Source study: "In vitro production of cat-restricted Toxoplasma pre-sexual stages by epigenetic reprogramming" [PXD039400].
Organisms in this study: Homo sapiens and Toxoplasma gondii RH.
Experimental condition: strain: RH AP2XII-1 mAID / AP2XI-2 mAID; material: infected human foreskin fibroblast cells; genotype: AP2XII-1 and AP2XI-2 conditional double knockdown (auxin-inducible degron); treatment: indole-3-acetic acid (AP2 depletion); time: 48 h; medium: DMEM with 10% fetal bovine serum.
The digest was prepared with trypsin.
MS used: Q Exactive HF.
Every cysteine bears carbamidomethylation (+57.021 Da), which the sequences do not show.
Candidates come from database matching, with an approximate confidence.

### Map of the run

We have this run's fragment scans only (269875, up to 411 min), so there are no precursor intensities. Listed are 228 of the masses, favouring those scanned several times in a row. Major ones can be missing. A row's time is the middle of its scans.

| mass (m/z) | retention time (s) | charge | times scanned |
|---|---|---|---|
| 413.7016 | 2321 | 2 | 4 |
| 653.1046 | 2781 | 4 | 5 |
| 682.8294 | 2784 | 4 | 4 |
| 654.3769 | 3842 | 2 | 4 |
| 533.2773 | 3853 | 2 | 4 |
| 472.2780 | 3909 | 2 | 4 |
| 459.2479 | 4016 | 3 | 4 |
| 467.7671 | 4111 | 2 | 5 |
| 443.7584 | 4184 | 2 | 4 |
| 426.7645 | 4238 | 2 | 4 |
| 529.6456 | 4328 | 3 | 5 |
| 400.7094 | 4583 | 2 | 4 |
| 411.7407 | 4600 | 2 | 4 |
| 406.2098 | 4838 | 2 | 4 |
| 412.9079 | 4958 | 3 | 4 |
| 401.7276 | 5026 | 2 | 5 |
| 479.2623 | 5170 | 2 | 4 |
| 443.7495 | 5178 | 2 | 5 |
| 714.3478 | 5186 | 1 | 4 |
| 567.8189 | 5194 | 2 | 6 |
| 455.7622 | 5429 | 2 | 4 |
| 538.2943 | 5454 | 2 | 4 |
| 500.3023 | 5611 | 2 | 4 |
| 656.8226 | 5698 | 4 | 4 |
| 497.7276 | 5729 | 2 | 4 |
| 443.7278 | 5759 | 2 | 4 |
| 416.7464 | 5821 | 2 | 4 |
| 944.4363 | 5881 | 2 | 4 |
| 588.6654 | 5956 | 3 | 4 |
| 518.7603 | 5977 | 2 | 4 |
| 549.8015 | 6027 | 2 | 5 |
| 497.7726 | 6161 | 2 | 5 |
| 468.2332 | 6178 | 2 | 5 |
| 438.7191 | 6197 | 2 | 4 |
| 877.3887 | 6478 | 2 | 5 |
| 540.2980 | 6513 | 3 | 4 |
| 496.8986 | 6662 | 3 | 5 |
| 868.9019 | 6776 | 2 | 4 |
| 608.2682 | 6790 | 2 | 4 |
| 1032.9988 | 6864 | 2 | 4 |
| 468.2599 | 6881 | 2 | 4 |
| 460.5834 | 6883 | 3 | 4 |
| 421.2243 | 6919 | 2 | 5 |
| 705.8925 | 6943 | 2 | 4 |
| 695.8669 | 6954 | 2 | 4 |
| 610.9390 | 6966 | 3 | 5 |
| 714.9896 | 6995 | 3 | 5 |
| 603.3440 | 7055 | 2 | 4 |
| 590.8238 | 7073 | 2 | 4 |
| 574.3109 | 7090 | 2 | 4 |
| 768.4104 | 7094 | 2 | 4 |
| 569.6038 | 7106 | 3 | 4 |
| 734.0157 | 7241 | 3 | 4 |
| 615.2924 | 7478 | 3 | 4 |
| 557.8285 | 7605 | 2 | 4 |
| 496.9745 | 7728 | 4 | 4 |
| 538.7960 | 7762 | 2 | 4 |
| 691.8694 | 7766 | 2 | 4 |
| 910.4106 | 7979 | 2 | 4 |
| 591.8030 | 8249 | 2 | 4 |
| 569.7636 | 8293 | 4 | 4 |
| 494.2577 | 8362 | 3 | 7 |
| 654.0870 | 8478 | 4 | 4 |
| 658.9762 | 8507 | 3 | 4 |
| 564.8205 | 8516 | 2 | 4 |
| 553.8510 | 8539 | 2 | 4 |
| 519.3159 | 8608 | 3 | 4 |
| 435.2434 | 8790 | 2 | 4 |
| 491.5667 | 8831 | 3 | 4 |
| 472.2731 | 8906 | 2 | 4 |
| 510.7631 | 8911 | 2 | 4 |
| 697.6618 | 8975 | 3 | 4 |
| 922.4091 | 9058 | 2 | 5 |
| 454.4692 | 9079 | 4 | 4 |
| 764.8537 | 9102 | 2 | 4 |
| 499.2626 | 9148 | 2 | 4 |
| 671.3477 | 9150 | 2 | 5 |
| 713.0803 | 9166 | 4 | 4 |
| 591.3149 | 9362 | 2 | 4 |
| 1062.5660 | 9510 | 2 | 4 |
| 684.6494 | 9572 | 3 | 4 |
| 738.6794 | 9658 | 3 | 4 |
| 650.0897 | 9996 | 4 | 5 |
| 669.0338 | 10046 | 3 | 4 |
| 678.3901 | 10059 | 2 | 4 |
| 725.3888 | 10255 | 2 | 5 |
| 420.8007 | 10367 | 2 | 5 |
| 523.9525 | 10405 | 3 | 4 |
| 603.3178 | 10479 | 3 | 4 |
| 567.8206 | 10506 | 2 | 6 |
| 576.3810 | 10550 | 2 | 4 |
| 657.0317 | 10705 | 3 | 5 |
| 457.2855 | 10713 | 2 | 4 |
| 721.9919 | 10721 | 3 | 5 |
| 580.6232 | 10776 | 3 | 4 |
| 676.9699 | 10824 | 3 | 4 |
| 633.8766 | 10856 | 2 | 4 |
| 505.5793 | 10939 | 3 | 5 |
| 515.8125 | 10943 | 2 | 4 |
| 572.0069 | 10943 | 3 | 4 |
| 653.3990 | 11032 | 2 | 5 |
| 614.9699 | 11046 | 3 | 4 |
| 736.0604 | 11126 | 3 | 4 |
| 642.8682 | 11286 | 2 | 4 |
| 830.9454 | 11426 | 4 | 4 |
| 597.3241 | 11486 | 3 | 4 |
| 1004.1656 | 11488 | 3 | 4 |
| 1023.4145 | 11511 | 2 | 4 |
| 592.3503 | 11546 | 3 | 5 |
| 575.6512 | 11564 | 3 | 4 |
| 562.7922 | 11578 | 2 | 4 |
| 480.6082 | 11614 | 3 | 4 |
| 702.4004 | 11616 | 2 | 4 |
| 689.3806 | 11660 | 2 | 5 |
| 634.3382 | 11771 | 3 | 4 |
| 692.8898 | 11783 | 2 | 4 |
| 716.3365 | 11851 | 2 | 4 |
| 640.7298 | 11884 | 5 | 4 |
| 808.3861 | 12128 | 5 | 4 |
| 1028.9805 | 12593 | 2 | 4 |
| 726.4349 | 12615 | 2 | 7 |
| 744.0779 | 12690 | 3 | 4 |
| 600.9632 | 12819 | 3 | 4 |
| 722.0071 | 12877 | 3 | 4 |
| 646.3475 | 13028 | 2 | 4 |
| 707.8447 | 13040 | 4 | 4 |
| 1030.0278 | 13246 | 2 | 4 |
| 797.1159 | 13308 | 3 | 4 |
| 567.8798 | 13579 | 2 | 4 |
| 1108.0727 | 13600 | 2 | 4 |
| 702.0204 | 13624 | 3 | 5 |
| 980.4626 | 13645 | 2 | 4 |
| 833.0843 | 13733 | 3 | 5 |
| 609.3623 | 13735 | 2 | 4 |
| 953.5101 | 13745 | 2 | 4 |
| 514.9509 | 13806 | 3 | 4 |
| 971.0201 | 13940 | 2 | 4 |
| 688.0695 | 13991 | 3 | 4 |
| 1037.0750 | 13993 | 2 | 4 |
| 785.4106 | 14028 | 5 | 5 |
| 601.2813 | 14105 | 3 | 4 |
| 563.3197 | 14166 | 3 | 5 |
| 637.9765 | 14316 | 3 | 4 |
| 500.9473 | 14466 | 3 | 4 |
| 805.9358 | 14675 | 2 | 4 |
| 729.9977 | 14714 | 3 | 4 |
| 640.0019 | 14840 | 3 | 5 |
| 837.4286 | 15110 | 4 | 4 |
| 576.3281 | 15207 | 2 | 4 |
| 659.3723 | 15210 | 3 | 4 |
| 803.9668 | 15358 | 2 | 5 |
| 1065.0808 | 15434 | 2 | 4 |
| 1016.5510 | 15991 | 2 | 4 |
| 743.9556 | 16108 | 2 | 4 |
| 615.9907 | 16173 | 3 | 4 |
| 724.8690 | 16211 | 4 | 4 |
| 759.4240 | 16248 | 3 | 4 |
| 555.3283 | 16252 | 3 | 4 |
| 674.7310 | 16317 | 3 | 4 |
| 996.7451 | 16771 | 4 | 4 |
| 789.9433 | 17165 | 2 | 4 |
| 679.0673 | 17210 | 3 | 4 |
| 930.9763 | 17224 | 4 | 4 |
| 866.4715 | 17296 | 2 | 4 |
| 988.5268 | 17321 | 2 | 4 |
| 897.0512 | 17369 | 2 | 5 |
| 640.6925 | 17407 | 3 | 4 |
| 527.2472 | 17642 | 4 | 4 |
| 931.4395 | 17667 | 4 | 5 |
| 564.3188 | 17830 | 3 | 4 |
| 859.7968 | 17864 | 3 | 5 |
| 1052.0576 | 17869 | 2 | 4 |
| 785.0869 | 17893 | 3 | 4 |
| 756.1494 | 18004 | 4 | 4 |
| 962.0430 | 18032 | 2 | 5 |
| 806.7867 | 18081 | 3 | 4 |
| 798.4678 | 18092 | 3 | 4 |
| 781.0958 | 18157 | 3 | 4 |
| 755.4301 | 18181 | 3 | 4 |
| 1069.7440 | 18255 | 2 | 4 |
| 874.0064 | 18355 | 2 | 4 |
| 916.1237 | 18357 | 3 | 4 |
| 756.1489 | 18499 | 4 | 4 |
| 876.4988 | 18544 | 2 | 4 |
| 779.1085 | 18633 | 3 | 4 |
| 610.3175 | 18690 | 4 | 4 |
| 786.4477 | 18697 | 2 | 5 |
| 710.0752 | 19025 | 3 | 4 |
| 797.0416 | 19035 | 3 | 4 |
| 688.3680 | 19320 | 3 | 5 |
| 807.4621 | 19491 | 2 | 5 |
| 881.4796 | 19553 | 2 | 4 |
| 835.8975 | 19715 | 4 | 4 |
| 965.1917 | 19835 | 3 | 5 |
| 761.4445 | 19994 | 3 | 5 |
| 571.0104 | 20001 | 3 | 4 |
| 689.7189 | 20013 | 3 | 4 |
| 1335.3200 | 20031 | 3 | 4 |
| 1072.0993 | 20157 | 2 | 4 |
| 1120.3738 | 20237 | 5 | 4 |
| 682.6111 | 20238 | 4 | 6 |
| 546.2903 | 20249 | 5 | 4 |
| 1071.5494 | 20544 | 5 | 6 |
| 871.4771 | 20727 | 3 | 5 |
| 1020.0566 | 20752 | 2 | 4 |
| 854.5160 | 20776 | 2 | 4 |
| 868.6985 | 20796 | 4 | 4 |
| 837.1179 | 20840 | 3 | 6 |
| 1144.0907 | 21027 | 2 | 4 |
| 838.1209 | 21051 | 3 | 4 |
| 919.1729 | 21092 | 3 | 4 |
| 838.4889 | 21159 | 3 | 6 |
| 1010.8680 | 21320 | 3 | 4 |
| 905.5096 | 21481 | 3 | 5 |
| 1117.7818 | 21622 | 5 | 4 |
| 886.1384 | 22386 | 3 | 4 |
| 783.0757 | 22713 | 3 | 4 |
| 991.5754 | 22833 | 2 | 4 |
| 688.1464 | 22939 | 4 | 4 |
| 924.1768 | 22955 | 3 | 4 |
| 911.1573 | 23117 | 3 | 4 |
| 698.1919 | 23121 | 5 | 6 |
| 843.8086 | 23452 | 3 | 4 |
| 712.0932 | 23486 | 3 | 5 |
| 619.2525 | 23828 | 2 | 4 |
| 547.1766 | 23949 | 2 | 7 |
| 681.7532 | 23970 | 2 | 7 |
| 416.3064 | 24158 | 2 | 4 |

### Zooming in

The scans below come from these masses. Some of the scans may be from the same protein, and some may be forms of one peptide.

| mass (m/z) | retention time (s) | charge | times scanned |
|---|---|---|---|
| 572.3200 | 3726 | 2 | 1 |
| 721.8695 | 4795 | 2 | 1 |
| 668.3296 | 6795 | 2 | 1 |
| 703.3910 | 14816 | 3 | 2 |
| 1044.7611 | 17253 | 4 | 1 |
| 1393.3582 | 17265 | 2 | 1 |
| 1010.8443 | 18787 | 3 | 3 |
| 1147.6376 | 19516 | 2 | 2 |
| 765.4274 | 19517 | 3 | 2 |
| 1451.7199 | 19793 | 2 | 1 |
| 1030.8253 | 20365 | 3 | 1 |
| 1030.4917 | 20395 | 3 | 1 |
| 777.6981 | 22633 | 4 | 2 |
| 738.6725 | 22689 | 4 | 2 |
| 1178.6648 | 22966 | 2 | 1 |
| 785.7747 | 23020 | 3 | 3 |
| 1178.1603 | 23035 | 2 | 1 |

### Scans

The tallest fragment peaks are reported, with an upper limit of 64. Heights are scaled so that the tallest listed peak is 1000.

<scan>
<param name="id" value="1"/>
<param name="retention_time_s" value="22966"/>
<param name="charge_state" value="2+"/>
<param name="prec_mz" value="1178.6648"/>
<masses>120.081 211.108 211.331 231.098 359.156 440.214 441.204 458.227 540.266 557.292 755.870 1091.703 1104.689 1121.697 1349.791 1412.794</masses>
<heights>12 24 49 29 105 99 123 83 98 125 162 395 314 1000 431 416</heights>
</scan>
Annotation: 1412.794 y14+, 359.156 b3+ +QTE, 458.227 b4+ +V, 557.292 b5+ +V, 1121.697 y11-CH4SO+, 440.214 b4-H2O+, 441.204 b4-NH3+, 540.266 b5-NH3+
Interpretation: QTEVVILCGAVPALLM[Oxidation]LLSSPK isolated at M+1
Reliability: 60%
Could also be: none found
Protein: Importin subunit alpha (BN1205_056000, A0A0F7UQ95, Toxoplasma gondii), if the peptide is right

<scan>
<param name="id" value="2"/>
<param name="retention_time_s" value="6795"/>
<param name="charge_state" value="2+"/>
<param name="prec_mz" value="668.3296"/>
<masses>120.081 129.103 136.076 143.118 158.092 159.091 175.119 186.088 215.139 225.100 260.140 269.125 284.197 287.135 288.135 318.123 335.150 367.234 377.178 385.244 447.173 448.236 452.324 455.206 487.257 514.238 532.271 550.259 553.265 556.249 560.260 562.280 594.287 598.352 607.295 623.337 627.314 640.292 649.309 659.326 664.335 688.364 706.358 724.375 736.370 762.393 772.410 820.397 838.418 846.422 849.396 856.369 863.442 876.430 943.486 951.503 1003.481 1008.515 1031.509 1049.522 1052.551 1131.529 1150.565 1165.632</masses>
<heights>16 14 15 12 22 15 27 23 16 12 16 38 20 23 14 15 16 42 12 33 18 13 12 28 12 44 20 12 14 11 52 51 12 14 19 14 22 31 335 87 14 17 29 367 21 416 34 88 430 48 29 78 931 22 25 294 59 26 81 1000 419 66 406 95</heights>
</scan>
Annotation: 175.119 y1+ +R, 335.150 y2+ +C, 448.236 y3+ +L, 562.280 y4+ +N, 649.309 y5+ +S, 762.393 y6+ +L, 863.442 y7+ +T, 1049.522 y8+ +W, 1150.565 y9+ +T, 186.088 b2+ +NA, 287.135 b3+ +T, 318.123 y2-NH3+, 846.422 y7-NH3+, 1031.509 y8-H2O+, 269.125 b3-H2O+, 455.206 b4-H2O+, 556.249 b5-H2O+, 158.092 a2+, 659.326 p-H2O++, 215.139 internal-TL, 260.140 internal-TW-CO, 288.135 internal-TW, 159.091 imm W
Interpretation: NATWTLSNLCR
Reliability: 99%
Could also be: none found
Protein: Importin subunit alpha (BN1205_056000, A0A0F7UQ95, Toxoplasma gondii)
Probable co-eluting peptide: GLLTINPLHSDR, charge 2, m/z 668.37; its peaks: 284.197 b3+, 377.178 y3+, 385.244 b4+, 514.238 y4+, 724.375 y6+, 838.418 y7+, 951.503 y8+, 1052.551 y9+, 1165.632 y10+

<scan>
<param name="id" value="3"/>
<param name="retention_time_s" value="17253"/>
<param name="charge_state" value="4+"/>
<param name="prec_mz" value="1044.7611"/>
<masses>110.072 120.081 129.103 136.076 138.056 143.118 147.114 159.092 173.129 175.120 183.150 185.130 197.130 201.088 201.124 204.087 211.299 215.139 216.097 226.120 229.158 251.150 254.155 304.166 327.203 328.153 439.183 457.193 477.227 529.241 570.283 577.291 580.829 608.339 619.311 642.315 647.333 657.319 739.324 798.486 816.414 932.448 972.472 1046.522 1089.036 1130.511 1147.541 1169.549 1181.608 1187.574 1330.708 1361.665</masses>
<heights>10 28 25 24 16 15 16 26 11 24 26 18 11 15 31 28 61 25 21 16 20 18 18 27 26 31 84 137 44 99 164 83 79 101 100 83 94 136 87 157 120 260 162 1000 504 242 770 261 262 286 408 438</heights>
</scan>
Annotation: 147.114 y1+ +K, 477.227 y4+ +QDS, 647.333 y6+ +AV, 1330.708 y12+, 1089.036 y19++, 201.088 b2+ +EA, 529.241 b5+ +AWA, 642.315 b6+ +I, 129.103 y1-H2O+, 159.092 imm W
Interpretation: EAAWAISNAASGGSNAQVEALVECGCIKPLCSLLAVQDSK isolated at M+1
Reliability: 20%
Could also be: EAAWAISN[Deamidated]AASGGSNAQVEALVECGCIKPLCSLLAVQDSK (prob. 20%); EAAWAISNAASGGSN[Deamidated]AQVEALVECGCIKPLCSLLAVQDSK (prob. 15%)
The 1 Da shift has two readings: isotope or deamidation.
Protein: Importin subunit alpha (BN1205_056000, A0A0F7UQ95, Toxoplasma gondii), if the peptide is right

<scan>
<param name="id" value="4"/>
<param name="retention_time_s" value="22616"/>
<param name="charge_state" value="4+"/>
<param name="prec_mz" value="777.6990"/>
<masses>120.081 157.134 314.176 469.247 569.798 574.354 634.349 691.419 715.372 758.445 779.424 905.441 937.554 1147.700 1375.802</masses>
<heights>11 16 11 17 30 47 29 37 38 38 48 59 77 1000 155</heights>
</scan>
Annotation: 691.419 y5+, 937.554 y7+ +FV, 1147.700 y9+ +PL, 574.354 y9++, 758.445 b14-H2O++, 157.134 a2+, 120.081 imm F
Interpretation: ALSIESRPPIQEVIEAGAVPLFVQFLKR
Reliability: 60%
Could also be: none found
Protein: Importin subunit alpha (BN1205_056000, A0A0F7UQ95, Toxoplasma gondii), if the peptide is right

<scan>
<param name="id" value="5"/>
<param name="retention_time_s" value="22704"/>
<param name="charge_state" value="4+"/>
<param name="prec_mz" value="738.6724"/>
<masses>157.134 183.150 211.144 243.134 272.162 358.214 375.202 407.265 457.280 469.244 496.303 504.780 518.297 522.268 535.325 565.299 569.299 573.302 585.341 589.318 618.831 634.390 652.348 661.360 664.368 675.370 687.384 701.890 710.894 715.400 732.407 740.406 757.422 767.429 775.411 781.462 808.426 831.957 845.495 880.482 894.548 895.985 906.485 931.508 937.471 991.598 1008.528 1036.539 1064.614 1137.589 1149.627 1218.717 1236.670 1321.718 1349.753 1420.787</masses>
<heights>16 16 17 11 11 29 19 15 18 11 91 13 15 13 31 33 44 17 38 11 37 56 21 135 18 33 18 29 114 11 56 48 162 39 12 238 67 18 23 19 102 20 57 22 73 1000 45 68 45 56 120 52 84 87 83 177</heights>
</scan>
Annotation: 407.265 y3+ +FLK, 535.325 y4+ +Q, 634.390 y5+ +V, 781.462 y6+ +F, 894.548 y7+ +L, 991.598 y8+ +P, 496.303 y8++, 1218.717 y11+ +GAV, 272.162 b3+ +ALS, 757.422 b7+, 1064.614 b10+ +PPI, 1321.718 b12+ +QE, 661.360 b12++, 1420.787 b13+ +V, 710.894 b13++, 767.429 b14++ +I, 831.957 b15++ +E, 895.985 b17++ +AG, 931.508 b18++ +A, 518.297 y4-NH3+, 652.348 b12-H2O++, 701.890 b13-H2O++, 157.134 a2+, 183.150 internal-PI-CO, 211.144 internal-PI, 243.134 internal-IE, 358.214 internal-PLF, 375.202 internal-FVQ, 457.280 internal-VPLF, 522.268 internal-FVQF, 565.299 internal-PPIQE, 585.341 internal-PLFVQ, 664.368 internal-PPIQEV, 732.407 internal-PLFVQF
Interpretation: ALSIESRPPIQEVIEAGAVPLFVQFLK
Reliability: 99%
Could also be: none found
Protein: Importin subunit alpha (BN1205_056000, A0A0F7UQ95, Toxoplasma gondii)

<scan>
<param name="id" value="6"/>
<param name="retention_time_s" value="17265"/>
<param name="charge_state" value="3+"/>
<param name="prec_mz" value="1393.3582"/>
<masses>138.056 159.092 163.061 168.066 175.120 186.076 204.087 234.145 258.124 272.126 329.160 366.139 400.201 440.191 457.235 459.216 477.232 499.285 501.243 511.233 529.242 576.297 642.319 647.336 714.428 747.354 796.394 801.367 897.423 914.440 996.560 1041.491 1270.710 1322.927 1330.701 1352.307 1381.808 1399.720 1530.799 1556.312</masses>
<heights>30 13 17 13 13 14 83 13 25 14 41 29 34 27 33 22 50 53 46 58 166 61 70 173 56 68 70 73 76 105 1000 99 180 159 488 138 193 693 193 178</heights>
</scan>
Annotation: 234.145 y2+ +SK, 477.232 y4+ +QD, 576.297 y5+ +V, 647.336 y6+ +A, 1330.701 y12+, 272.126 b3+ +EAA, 529.242 b5+ +WA, 642.319 b6+ +I, 914.440 b9+ +SNA, 459.216 y4-H2O+, 440.191 b4-H2O+, 511.233 b5-H2O+, 897.423 b9-NH3+, 501.243 a5+, 329.160 internal-AAW, 400.201 internal-AAWA, 159.092 imm W
Interpretation: EAAWAISNAASGGSNAQVEALVECGCIKPLCSLLAVQDSK isolated at M+3
Reliability: 55%
Could also be: none found
Protein: Importin subunit alpha (BN1205_056000, A0A0F7UQ95, Toxoplasma gondii), if the peptide is right

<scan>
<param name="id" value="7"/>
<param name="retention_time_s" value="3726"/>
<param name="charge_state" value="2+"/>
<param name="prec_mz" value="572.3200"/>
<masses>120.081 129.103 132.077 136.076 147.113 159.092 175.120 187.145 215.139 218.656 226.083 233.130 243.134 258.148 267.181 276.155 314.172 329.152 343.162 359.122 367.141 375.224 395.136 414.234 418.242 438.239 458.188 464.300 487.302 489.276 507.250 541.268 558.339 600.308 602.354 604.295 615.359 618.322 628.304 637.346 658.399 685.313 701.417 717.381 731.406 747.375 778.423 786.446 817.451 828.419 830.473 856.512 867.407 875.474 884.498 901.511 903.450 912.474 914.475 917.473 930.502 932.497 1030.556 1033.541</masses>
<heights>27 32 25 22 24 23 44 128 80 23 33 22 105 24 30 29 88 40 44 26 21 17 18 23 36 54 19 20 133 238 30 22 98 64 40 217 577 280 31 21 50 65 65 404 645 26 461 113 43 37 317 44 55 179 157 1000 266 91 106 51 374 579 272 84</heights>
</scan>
Annotation: 175.120 y1+ +R, 418.242 y4+ +GVS, 489.276 y5+ +A, 618.322 y6+ +E, 731.406 y7+ +I, 830.473 y8+ +V, 901.511 y9+ +A, 1030.556 y10+ +E, 243.134 b2+ +IE, 314.172 b3+ +A, 600.308 y6-H2O+, 215.139 a2+
Interpretation: IEAVIEAGVSR
Reliability: 90%
Could also be: none found
Protein: Importin subunit alpha (BN1205_056000, A0A0F7UQ95, Toxoplasma gondii)

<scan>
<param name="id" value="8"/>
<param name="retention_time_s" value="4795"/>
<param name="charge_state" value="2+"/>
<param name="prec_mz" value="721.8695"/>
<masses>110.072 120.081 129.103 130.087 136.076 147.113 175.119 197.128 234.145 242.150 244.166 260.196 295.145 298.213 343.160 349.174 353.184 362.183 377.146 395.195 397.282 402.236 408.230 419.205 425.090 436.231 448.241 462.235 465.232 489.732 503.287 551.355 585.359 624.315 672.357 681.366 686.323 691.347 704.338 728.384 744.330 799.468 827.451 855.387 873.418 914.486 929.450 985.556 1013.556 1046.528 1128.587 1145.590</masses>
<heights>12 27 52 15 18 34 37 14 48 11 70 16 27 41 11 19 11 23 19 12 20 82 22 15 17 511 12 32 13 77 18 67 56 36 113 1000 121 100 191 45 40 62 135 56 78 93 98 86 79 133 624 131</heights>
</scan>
Annotation: no ion series assigned
Interpretation: unknown

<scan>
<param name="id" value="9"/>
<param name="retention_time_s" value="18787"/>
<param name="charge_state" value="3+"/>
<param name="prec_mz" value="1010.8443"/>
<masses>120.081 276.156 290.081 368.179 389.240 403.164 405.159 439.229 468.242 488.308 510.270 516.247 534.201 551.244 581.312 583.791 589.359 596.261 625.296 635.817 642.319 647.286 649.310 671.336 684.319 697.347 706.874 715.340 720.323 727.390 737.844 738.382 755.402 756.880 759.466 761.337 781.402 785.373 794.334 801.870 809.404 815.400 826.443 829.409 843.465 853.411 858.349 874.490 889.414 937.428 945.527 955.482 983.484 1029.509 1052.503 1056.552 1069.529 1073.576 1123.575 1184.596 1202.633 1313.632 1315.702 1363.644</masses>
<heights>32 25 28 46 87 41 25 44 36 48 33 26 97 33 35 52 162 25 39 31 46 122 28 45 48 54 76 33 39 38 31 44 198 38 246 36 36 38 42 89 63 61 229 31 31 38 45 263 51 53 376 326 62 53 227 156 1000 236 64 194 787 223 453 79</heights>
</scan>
Annotation: 276.156 y2+ +EK, 389.240 y3+ +I, 488.308 y4+ +V, 589.359 y5+ +T, 759.466 y7+ +GI, 874.490 y8+ +D, 945.527 y9+ +A, 1073.576 y10+ +Q, 1202.633 y11+ +E, 1315.702 y12+ +I, 642.319 b5+, 755.402 b6+ +L, 826.443 b7+ +A, 955.482 b8+ +E, 1069.529 b9+ +N, 583.791 b10++ +P, 1313.632 b11+ +F, 801.870 b13++ +CE, 1056.552 y10-NH3+, 1184.596 y11-H2O+, 1029.509 y18-H2O++, 625.296 b5-NH3+, 738.382 b6-NH3+, 809.404 b7-NH3+, 1052.503 b9-NH3+, 290.081 internal-CE, 403.164 internal-CEL, 405.159 internal-PFC, 516.247 internal-CELI, 534.201 internal-PFCE, 647.286 internal-PFCEL, 120.081 imm F
Interpretation: KEQQQLAENPFCELIEQADGITVIEK
Reliability: 99%
Could also be: none found
Protein: Importin subunit alpha (BN1205_056000, A0A0F7UQ95, Toxoplasma gondii)

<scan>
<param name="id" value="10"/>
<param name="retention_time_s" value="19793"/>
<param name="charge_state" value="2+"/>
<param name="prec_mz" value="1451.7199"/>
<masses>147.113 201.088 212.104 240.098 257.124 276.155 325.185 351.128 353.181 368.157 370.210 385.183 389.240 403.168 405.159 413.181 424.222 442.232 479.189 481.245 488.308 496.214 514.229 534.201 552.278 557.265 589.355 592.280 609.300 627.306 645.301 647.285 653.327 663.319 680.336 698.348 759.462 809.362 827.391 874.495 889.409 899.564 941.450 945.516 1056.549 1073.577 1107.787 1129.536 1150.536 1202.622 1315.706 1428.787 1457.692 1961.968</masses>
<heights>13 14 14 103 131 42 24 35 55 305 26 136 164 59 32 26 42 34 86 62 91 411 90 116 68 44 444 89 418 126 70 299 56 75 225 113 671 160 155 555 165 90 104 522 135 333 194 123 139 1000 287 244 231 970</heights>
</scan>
Relative to scan 9, the neutral mass is about 128.09 Da lighter. Shared peaks include that scan's y4+, y5+, y7+, y8+, y9+, y10+, y11+ and y12+. Moved by the same mass: that scan's b5+ to 514.229 (b4+ here), b6+ to 627.306 (b5+ here), b7+ to 698.348 (b6+ here), b8+ to 827.391 (b7+ here), b9+ to 941.450 (b8+ here).
Annotation: 147.113 y1+ +K, 276.155 y2+ +E, 389.240 y3+ +I, 488.308 y4+ +V, 589.355 y5+ +T, 759.462 y7+ +GI, 874.495 y8+ +D, 945.516 y9+ +A, 1073.577 y10+ +Q, 1202.622 y11+ +E, 1315.706 y12+ +I, 1428.787 y13+ +L, 1961.968 y17+, 514.229 b4+, 627.306 b5+ +L, 698.348 b6+ +A, 827.391 b7+ +E, 941.450 b8+ +N, 1056.549 y10-NH3+, 1129.536 y20-H2O++, 240.098 b2-H2O+, 368.157 b3-H2O+, 496.214 b4-H2O+, 609.300 b5-H2O+, 680.336 b6-H2O+, 201.088 internal-AE, 212.104 internal-NP, 257.124 internal-QQ, 370.210 internal-QQL, 385.183 internal-QQQ, 405.159 internal-PFC, 442.232 internal-QLAE, 534.201 internal-PFCE, 647.285 internal-PFCEL
Interpretation: EQQQLAENPFCELIEQADGITVIEK
Reliability: 99%
Could also be: none found
Protein: Importin subunit alpha (BN1205_056000, A0A0F7UQ95, Toxoplasma gondii)

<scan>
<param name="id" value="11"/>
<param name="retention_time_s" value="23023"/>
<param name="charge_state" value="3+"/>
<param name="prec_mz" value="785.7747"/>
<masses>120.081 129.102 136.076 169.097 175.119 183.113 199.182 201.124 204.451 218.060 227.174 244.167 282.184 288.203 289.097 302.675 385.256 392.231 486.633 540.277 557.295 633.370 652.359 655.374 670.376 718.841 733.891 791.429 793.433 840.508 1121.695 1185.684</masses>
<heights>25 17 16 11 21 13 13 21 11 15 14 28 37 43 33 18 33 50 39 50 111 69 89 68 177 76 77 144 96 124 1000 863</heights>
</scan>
Annotation: 244.167 y2+ +PK, 791.429 y7+, 1185.684 y11+, 557.295 b5+, 670.376 b6+ +I, 129.102 y1-H2O+, 1121.695 y11-CH4SO+, 652.359 b6-H2O+, 169.097 internal-PA, 183.113 internal-LS-H2O, 199.182 internal-IL-CO, 201.124 internal-LS, 218.060 internal-CG, 227.174 internal-IL, 289.097 internal-CGA
Interpretation: QTEVVILCGAVPALLM[Oxidation]LLSSPK
Reliability: 60%
Could also be: none found
Protein: Importin subunit alpha (BN1205_056000, A0A0F7UQ95, Toxoplasma gondii), if the peptide is right

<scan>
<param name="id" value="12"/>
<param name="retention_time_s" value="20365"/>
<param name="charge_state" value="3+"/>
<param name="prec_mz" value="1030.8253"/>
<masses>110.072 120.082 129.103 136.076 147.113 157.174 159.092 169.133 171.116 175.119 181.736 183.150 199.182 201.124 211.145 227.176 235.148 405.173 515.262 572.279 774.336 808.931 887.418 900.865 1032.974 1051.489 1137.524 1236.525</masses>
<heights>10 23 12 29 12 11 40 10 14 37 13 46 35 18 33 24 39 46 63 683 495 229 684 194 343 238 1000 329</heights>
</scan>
Annotation: 175.119 y1+ +R, 515.262 y4+ +PNE, 572.279 y5+ +G, 774.336 y7+ +SD, 887.418 y8+ +I, 1137.524 y10+ +SY, 227.176 b2+ +LI, 199.182 a2+, 201.124 internal-LS, 136.076 imm Y, 159.092 imm W
Interpretation: LIYSTDTEVLTDACWALSYISDGPNER isolated at M+1
Reliability: 90%
Could also be: none found
Protein: Importin subunit alpha (BN1205_056000, A0A0F7UQ95, Toxoplasma gondii)

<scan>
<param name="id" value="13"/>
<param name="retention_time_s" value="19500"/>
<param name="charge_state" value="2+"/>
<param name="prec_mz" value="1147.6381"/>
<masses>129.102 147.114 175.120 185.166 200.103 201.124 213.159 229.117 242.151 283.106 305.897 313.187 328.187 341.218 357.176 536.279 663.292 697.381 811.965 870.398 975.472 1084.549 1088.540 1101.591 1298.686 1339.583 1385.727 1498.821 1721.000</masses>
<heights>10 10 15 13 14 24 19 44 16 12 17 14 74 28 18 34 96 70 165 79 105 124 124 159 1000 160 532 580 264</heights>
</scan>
Annotation: 147.114 y1+ +K, 663.292 y6+, 975.472 y9+ +AQL, 1088.540 y10+ +L, 1298.686 y12+ +PL, 1385.727 y13+ +S, 1498.821 y14+ +L, 229.117 b2+ +DL, 328.187 b3+ +V, 697.381 b7+, 129.102 y1-H2O+, 201.124 a2+, 185.166 internal-LV-CO, 200.103 internal-QA, 213.159 internal-LV, 242.151 internal-LQ, 313.187 internal-LQA, 341.218 internal-VLQ
Interpretation: DLVLQAGVLSPLLAQLNDSEAK
Reliability: 90%
Could also be: none found
Protein: Importin subunit alpha (BN1205_056000, A0A0F7UQ95, Toxoplasma gondii)

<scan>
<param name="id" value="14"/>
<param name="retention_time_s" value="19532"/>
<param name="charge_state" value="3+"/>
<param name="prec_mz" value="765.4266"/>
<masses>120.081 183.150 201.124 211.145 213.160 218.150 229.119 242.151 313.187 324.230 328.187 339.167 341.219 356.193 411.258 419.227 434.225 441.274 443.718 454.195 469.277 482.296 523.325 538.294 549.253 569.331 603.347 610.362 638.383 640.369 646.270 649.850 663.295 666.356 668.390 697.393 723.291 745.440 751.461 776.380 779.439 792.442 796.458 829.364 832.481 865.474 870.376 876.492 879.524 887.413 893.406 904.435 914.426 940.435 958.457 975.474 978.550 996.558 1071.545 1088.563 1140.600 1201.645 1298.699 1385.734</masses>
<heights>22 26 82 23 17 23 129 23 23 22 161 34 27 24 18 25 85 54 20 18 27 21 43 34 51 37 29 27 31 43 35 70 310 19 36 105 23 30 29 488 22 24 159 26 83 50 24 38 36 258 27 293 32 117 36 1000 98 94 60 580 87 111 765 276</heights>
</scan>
Same neutral mass as scan 13, in a different charge state. Recurring here: that scan's b2+, b3+, b7+, y6+, y9+, y10+, y12+ and y13+.
Annotation: 218.150 y2+ +AK, 434.225 y4+ +SE, 549.253 y5+ +D, 663.295 y6+ +N, 776.380 y7+ +L, 904.435 y8+ +Q, 975.474 y9+ +A, 1088.563 y10+ +L, 1201.645 y11+ +L, 1298.699 y12+ +P, 649.850 y12++, 1385.734 y13+ +S, 229.119 b2+ +DL, 328.187 b3+ +V, 441.274 b4+ +L, 569.331 b5+ +Q, 640.369 b6+ +A, 697.393 b7+ +G, 796.458 b8+ +V, 646.270 y6-NH3+, 887.413 y8-NH3+, 443.718 y8-H2O++, 958.457 y9-NH3+, 201.124 a2+, 183.150 internal-PL-CO, 211.145 internal-PL, 213.160 internal-LV, 242.151 internal-LQ, 313.187 internal-LQA, 324.230 internal-PLL, 341.219 internal-VLQ, 356.193 internal-QLN, 411.258 internal-LSPL, 523.325 internal-PLLAQ
Interpretation: DLVLQAGVLSPLLAQLNDSEAK
Reliability: 99%
Could also be: none found
Protein: Importin subunit alpha (BN1205_056000, A0A0F7UQ95, Toxoplasma gondii)

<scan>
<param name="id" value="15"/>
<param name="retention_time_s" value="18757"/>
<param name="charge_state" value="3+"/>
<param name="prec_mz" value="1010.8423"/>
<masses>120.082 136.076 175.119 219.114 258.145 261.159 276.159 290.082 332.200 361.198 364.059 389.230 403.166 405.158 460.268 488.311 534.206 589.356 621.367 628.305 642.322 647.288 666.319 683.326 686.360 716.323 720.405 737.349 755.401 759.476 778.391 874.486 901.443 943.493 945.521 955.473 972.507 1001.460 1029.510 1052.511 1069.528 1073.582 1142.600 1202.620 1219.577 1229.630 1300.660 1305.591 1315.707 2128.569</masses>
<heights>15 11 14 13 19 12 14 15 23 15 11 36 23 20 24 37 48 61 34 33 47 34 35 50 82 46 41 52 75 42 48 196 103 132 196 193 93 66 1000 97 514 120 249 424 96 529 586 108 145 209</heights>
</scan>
Same precursor as scan 9. The peaks in common include that scan's y4+, y5+, y7+, y8+, y9+, y10+, y11+ and y12+.
Annotation: 276.159 y2+ +EK, 488.311 y4+ +VI, 589.356 y5+ +T, 759.476 y7+ +GI, 874.486 y8+ +D, 945.521 y9+ +A, 1073.582 y10+ +Q, 1202.620 y11+ +E, 1315.707 y12+ +I, 258.145 b2+ +KE, 642.322 b5+ +QQQ, 755.401 b6+ +L, 955.473 b8+ +AE, 1069.528 b9+ +N, 737.349 b12++ +PFC, 972.507 y17-H2O++, 1029.510 y18-H2O++, 1052.511 b9-NH3+, 290.082 internal-CE, 403.166 internal-CEL, 405.158 internal-PFC, 534.206 internal-PFCE, 647.288 internal-PFCEL, 120.082 imm F
Interpretation: KEQQQLAENPFCELIEQADGITVIEK
Reliability: 99%
Could also be: none found
Protein: Importin subunit alpha (BN1205_056000, A0A0F7UQ95, Toxoplasma gondii)

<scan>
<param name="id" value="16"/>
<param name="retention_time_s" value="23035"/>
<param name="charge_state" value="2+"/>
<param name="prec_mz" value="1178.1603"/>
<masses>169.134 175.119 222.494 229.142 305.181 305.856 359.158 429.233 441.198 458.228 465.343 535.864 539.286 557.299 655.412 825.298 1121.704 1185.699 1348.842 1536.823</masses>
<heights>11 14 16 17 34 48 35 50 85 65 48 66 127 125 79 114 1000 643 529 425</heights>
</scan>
Annotation: 1185.699 y11+, 359.158 b3+ +QTE, 458.228 b4+ +V, 557.299 b5+ +V, 441.198 b4-NH3+, 539.286 b5-H2O+, 429.233 internal-TEVV
Interpretation: QTEVVILCGAVPALLM[Oxidation]LLSSPK
Reliability: 60%
Could also be: none found
Protein: Importin subunit alpha (BN1205_056000, A0A0F7UQ95, Toxoplasma gondii), if the peptide is right

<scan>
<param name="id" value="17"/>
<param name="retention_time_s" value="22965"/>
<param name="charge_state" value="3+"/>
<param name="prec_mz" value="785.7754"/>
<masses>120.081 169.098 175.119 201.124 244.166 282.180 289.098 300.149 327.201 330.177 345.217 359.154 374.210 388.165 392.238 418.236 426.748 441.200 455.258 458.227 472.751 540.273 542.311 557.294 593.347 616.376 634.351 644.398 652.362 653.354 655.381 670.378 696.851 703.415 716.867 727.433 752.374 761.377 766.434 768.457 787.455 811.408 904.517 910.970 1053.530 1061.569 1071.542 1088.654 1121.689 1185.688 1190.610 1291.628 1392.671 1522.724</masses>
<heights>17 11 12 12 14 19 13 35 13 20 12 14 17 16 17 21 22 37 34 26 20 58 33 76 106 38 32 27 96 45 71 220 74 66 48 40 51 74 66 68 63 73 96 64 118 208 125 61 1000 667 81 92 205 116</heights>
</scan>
Annotation: 244.166 y2+ +PK, 418.236 y4+ +SS, 644.398 y6+ +LL, 904.517 y8+ +LM[Oxidation], 1088.654 y10+ +AL, 1185.688 y11+ +P, 593.347 y11++, 359.154 b3+ +QTE, 458.227 b4+ +V, 557.294 b5+ +V, 670.378 b6+ +I, 1071.542 b10+, 727.433 y7-CH4SO+, 1121.689 y11-CH4SO+, 441.200 b4-NH3+, 540.273 b5-NH3+, 652.362 b6-H2O+, 653.354 b6-NH3+, 766.434 b7-NH3+, 1053.530 b10-H2O+, 169.098 internal-PA, 201.124 internal-LS, 282.180 internal-PAL, 289.098 internal-CGA, 374.210 internal-LLM[Oxidation], 388.165 internal-CGAV, 655.381 internal-PALLM[Oxidation]L
Interpretation: QTEVVILCGAVPALLM[Oxidation]LLSSPK
Reliability: 99%
Could also be: none found
Protein: Importin subunit alpha (BN1205_056000, A0A0F7UQ95, Toxoplasma gondii)

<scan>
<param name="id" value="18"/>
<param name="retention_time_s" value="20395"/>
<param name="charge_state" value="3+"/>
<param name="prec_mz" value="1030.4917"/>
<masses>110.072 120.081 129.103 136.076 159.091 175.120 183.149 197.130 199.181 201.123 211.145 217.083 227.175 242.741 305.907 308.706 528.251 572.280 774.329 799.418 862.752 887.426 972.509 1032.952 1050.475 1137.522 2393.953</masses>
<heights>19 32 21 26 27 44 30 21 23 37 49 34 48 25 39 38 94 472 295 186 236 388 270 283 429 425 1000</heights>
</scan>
Annotation: 175.120 y1+ +R, 572.280 y5+, 774.329 y7+ +SD, 887.426 y8+ +I, 1050.475 y9+ +Y, 1137.522 y10+ +S, 227.175 b2+ +LI, 199.181 a2+, 201.123 internal-LS, 217.083 internal-TD, 136.076 imm Y, 159.091 imm W
Interpretation: LIYSTDTEVLTDACWALSYISDGPNER
Reliability: 90%
Could also be: none found
Protein: Importin subunit alpha (BN1205_056000, A0A0F7UQ95, Toxoplasma gondii)

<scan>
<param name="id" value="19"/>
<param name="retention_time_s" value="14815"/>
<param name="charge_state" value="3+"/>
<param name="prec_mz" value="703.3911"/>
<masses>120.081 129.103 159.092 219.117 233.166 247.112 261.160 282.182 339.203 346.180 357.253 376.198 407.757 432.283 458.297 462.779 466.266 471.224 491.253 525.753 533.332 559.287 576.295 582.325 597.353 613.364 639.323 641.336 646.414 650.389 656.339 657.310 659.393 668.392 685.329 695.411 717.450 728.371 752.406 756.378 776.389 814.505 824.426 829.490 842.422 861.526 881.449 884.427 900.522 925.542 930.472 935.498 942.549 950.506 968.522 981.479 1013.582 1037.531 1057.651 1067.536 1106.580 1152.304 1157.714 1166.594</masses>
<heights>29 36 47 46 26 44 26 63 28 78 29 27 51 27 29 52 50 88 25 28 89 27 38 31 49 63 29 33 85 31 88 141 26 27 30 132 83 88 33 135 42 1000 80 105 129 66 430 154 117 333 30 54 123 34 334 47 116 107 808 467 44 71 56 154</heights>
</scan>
Annotation: 432.283 y4+, 533.332 y5+ +T, 646.414 y6+ +L, 717.450 y7+ +A, 814.505 y8+ +P, 407.757 y8++, 942.549 y9+ +Q, 752.406 b7+, 881.449 b8+ +E, 1067.536 b9+ +W, 1166.594 b10+ +V, 129.103 y1-H2O+, 925.542 y9-NH3+, 462.779 y9-H2O++, 491.253 b5-NH3+, 525.753 b9-NH3++, 639.323 b11-NH3++, 282.182 internal-PAL, 471.224 internal-PPFE, 120.081 imm F, 159.092 imm W
Interpretation: GKPQPPFEWVQPALTTLAK
Reliability: 99%
Could also be: none found
Protein: Importin subunit alpha (BN1205_056000, A0A0F7UQ95, Toxoplasma gondii)

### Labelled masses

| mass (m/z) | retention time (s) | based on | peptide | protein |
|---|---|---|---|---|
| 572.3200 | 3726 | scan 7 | IEAVIEAGVSR | Importin subunit alpha (A0A0F7UQ95) |
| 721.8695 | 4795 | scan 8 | no label | - |
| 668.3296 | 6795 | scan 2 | NATWTLSNLCR | Importin subunit alpha (A0A0F7UQ95) |
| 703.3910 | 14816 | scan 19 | GKPQPPFEWVQPALTTLAK | Importin subunit alpha (A0A0F7UQ95) |
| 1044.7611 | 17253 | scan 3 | EAAWAISNAASGGSNAQVEALVECGCIKPLCSLLAVQDSK isolated at M+1 (only a guess) | Importin subunit alpha (A0A0F7UQ95), if the peptide is right |
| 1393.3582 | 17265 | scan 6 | EAAWAISNAASGGSNAQVEALVECGCIKPLCSLLAVQDSK isolated at M+3 (uncertain) | Importin subunit alpha (A0A0F7UQ95), if the peptide is right |
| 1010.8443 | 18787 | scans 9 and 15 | KEQQQLAENPFCELIEQADGITVIEK | Importin subunit alpha (A0A0F7UQ95) |
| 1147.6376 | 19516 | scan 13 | DLVLQAGVLSPLLAQLNDSEAK | Importin subunit alpha (A0A0F7UQ95) |
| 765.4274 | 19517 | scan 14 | DLVLQAGVLSPLLAQLNDSEAK | Importin subunit alpha (A0A0F7UQ95) |
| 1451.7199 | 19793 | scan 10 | EQQQLAENPFCELIEQADGITVIEK | Importin subunit alpha (A0A0F7UQ95) |
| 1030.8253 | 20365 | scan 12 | LIYSTDTEVLTDACWALSYISDGPNER isolated at M+1 | Importin subunit alpha (A0A0F7UQ95) |
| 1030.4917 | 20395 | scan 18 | LIYSTDTEVLTDACWALSYISDGPNER | Importin subunit alpha (A0A0F7UQ95) |
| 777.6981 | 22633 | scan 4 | ALSIESRPPIQEVIEAGAVPLFVQFLKR (uncertain) | Importin subunit alpha (A0A0F7UQ95), if the peptide is right |
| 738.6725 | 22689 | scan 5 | ALSIESRPPIQEVIEAGAVPLFVQFLK | Importin subunit alpha (A0A0F7UQ95) |
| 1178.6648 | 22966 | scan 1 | QTEVVILCGAVPALLM[Oxidation]LLSSPK isolated at M+1 (uncertain) | Importin subunit alpha (A0A0F7UQ95), if the peptide is right |
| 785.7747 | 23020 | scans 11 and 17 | QTEVVILCGAVPALLM[Oxidation]LLSSPK | Importin subunit alpha (A0A0F7UQ95) |
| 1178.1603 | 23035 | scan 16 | QTEVVILCGAVPALLM[Oxidation]LLSSPK (uncertain) | Importin subunit alpha (A0A0F7UQ95), if the peptide is right |

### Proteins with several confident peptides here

- Scans 2, 5, 7, 9, 10, 12, 13, 14, 15, 17, 18 and 19: 9 peptides of Importin subunit alpha (BN1205_056000, A0A0F7UQ95, Toxoplasma gondii). These scans cover residues 111-137, 206-227, 233-300, 331-352 and 459-484 of its 545 residues. Scans 1, 3, 4, 6, 11 and 16 may belong here too.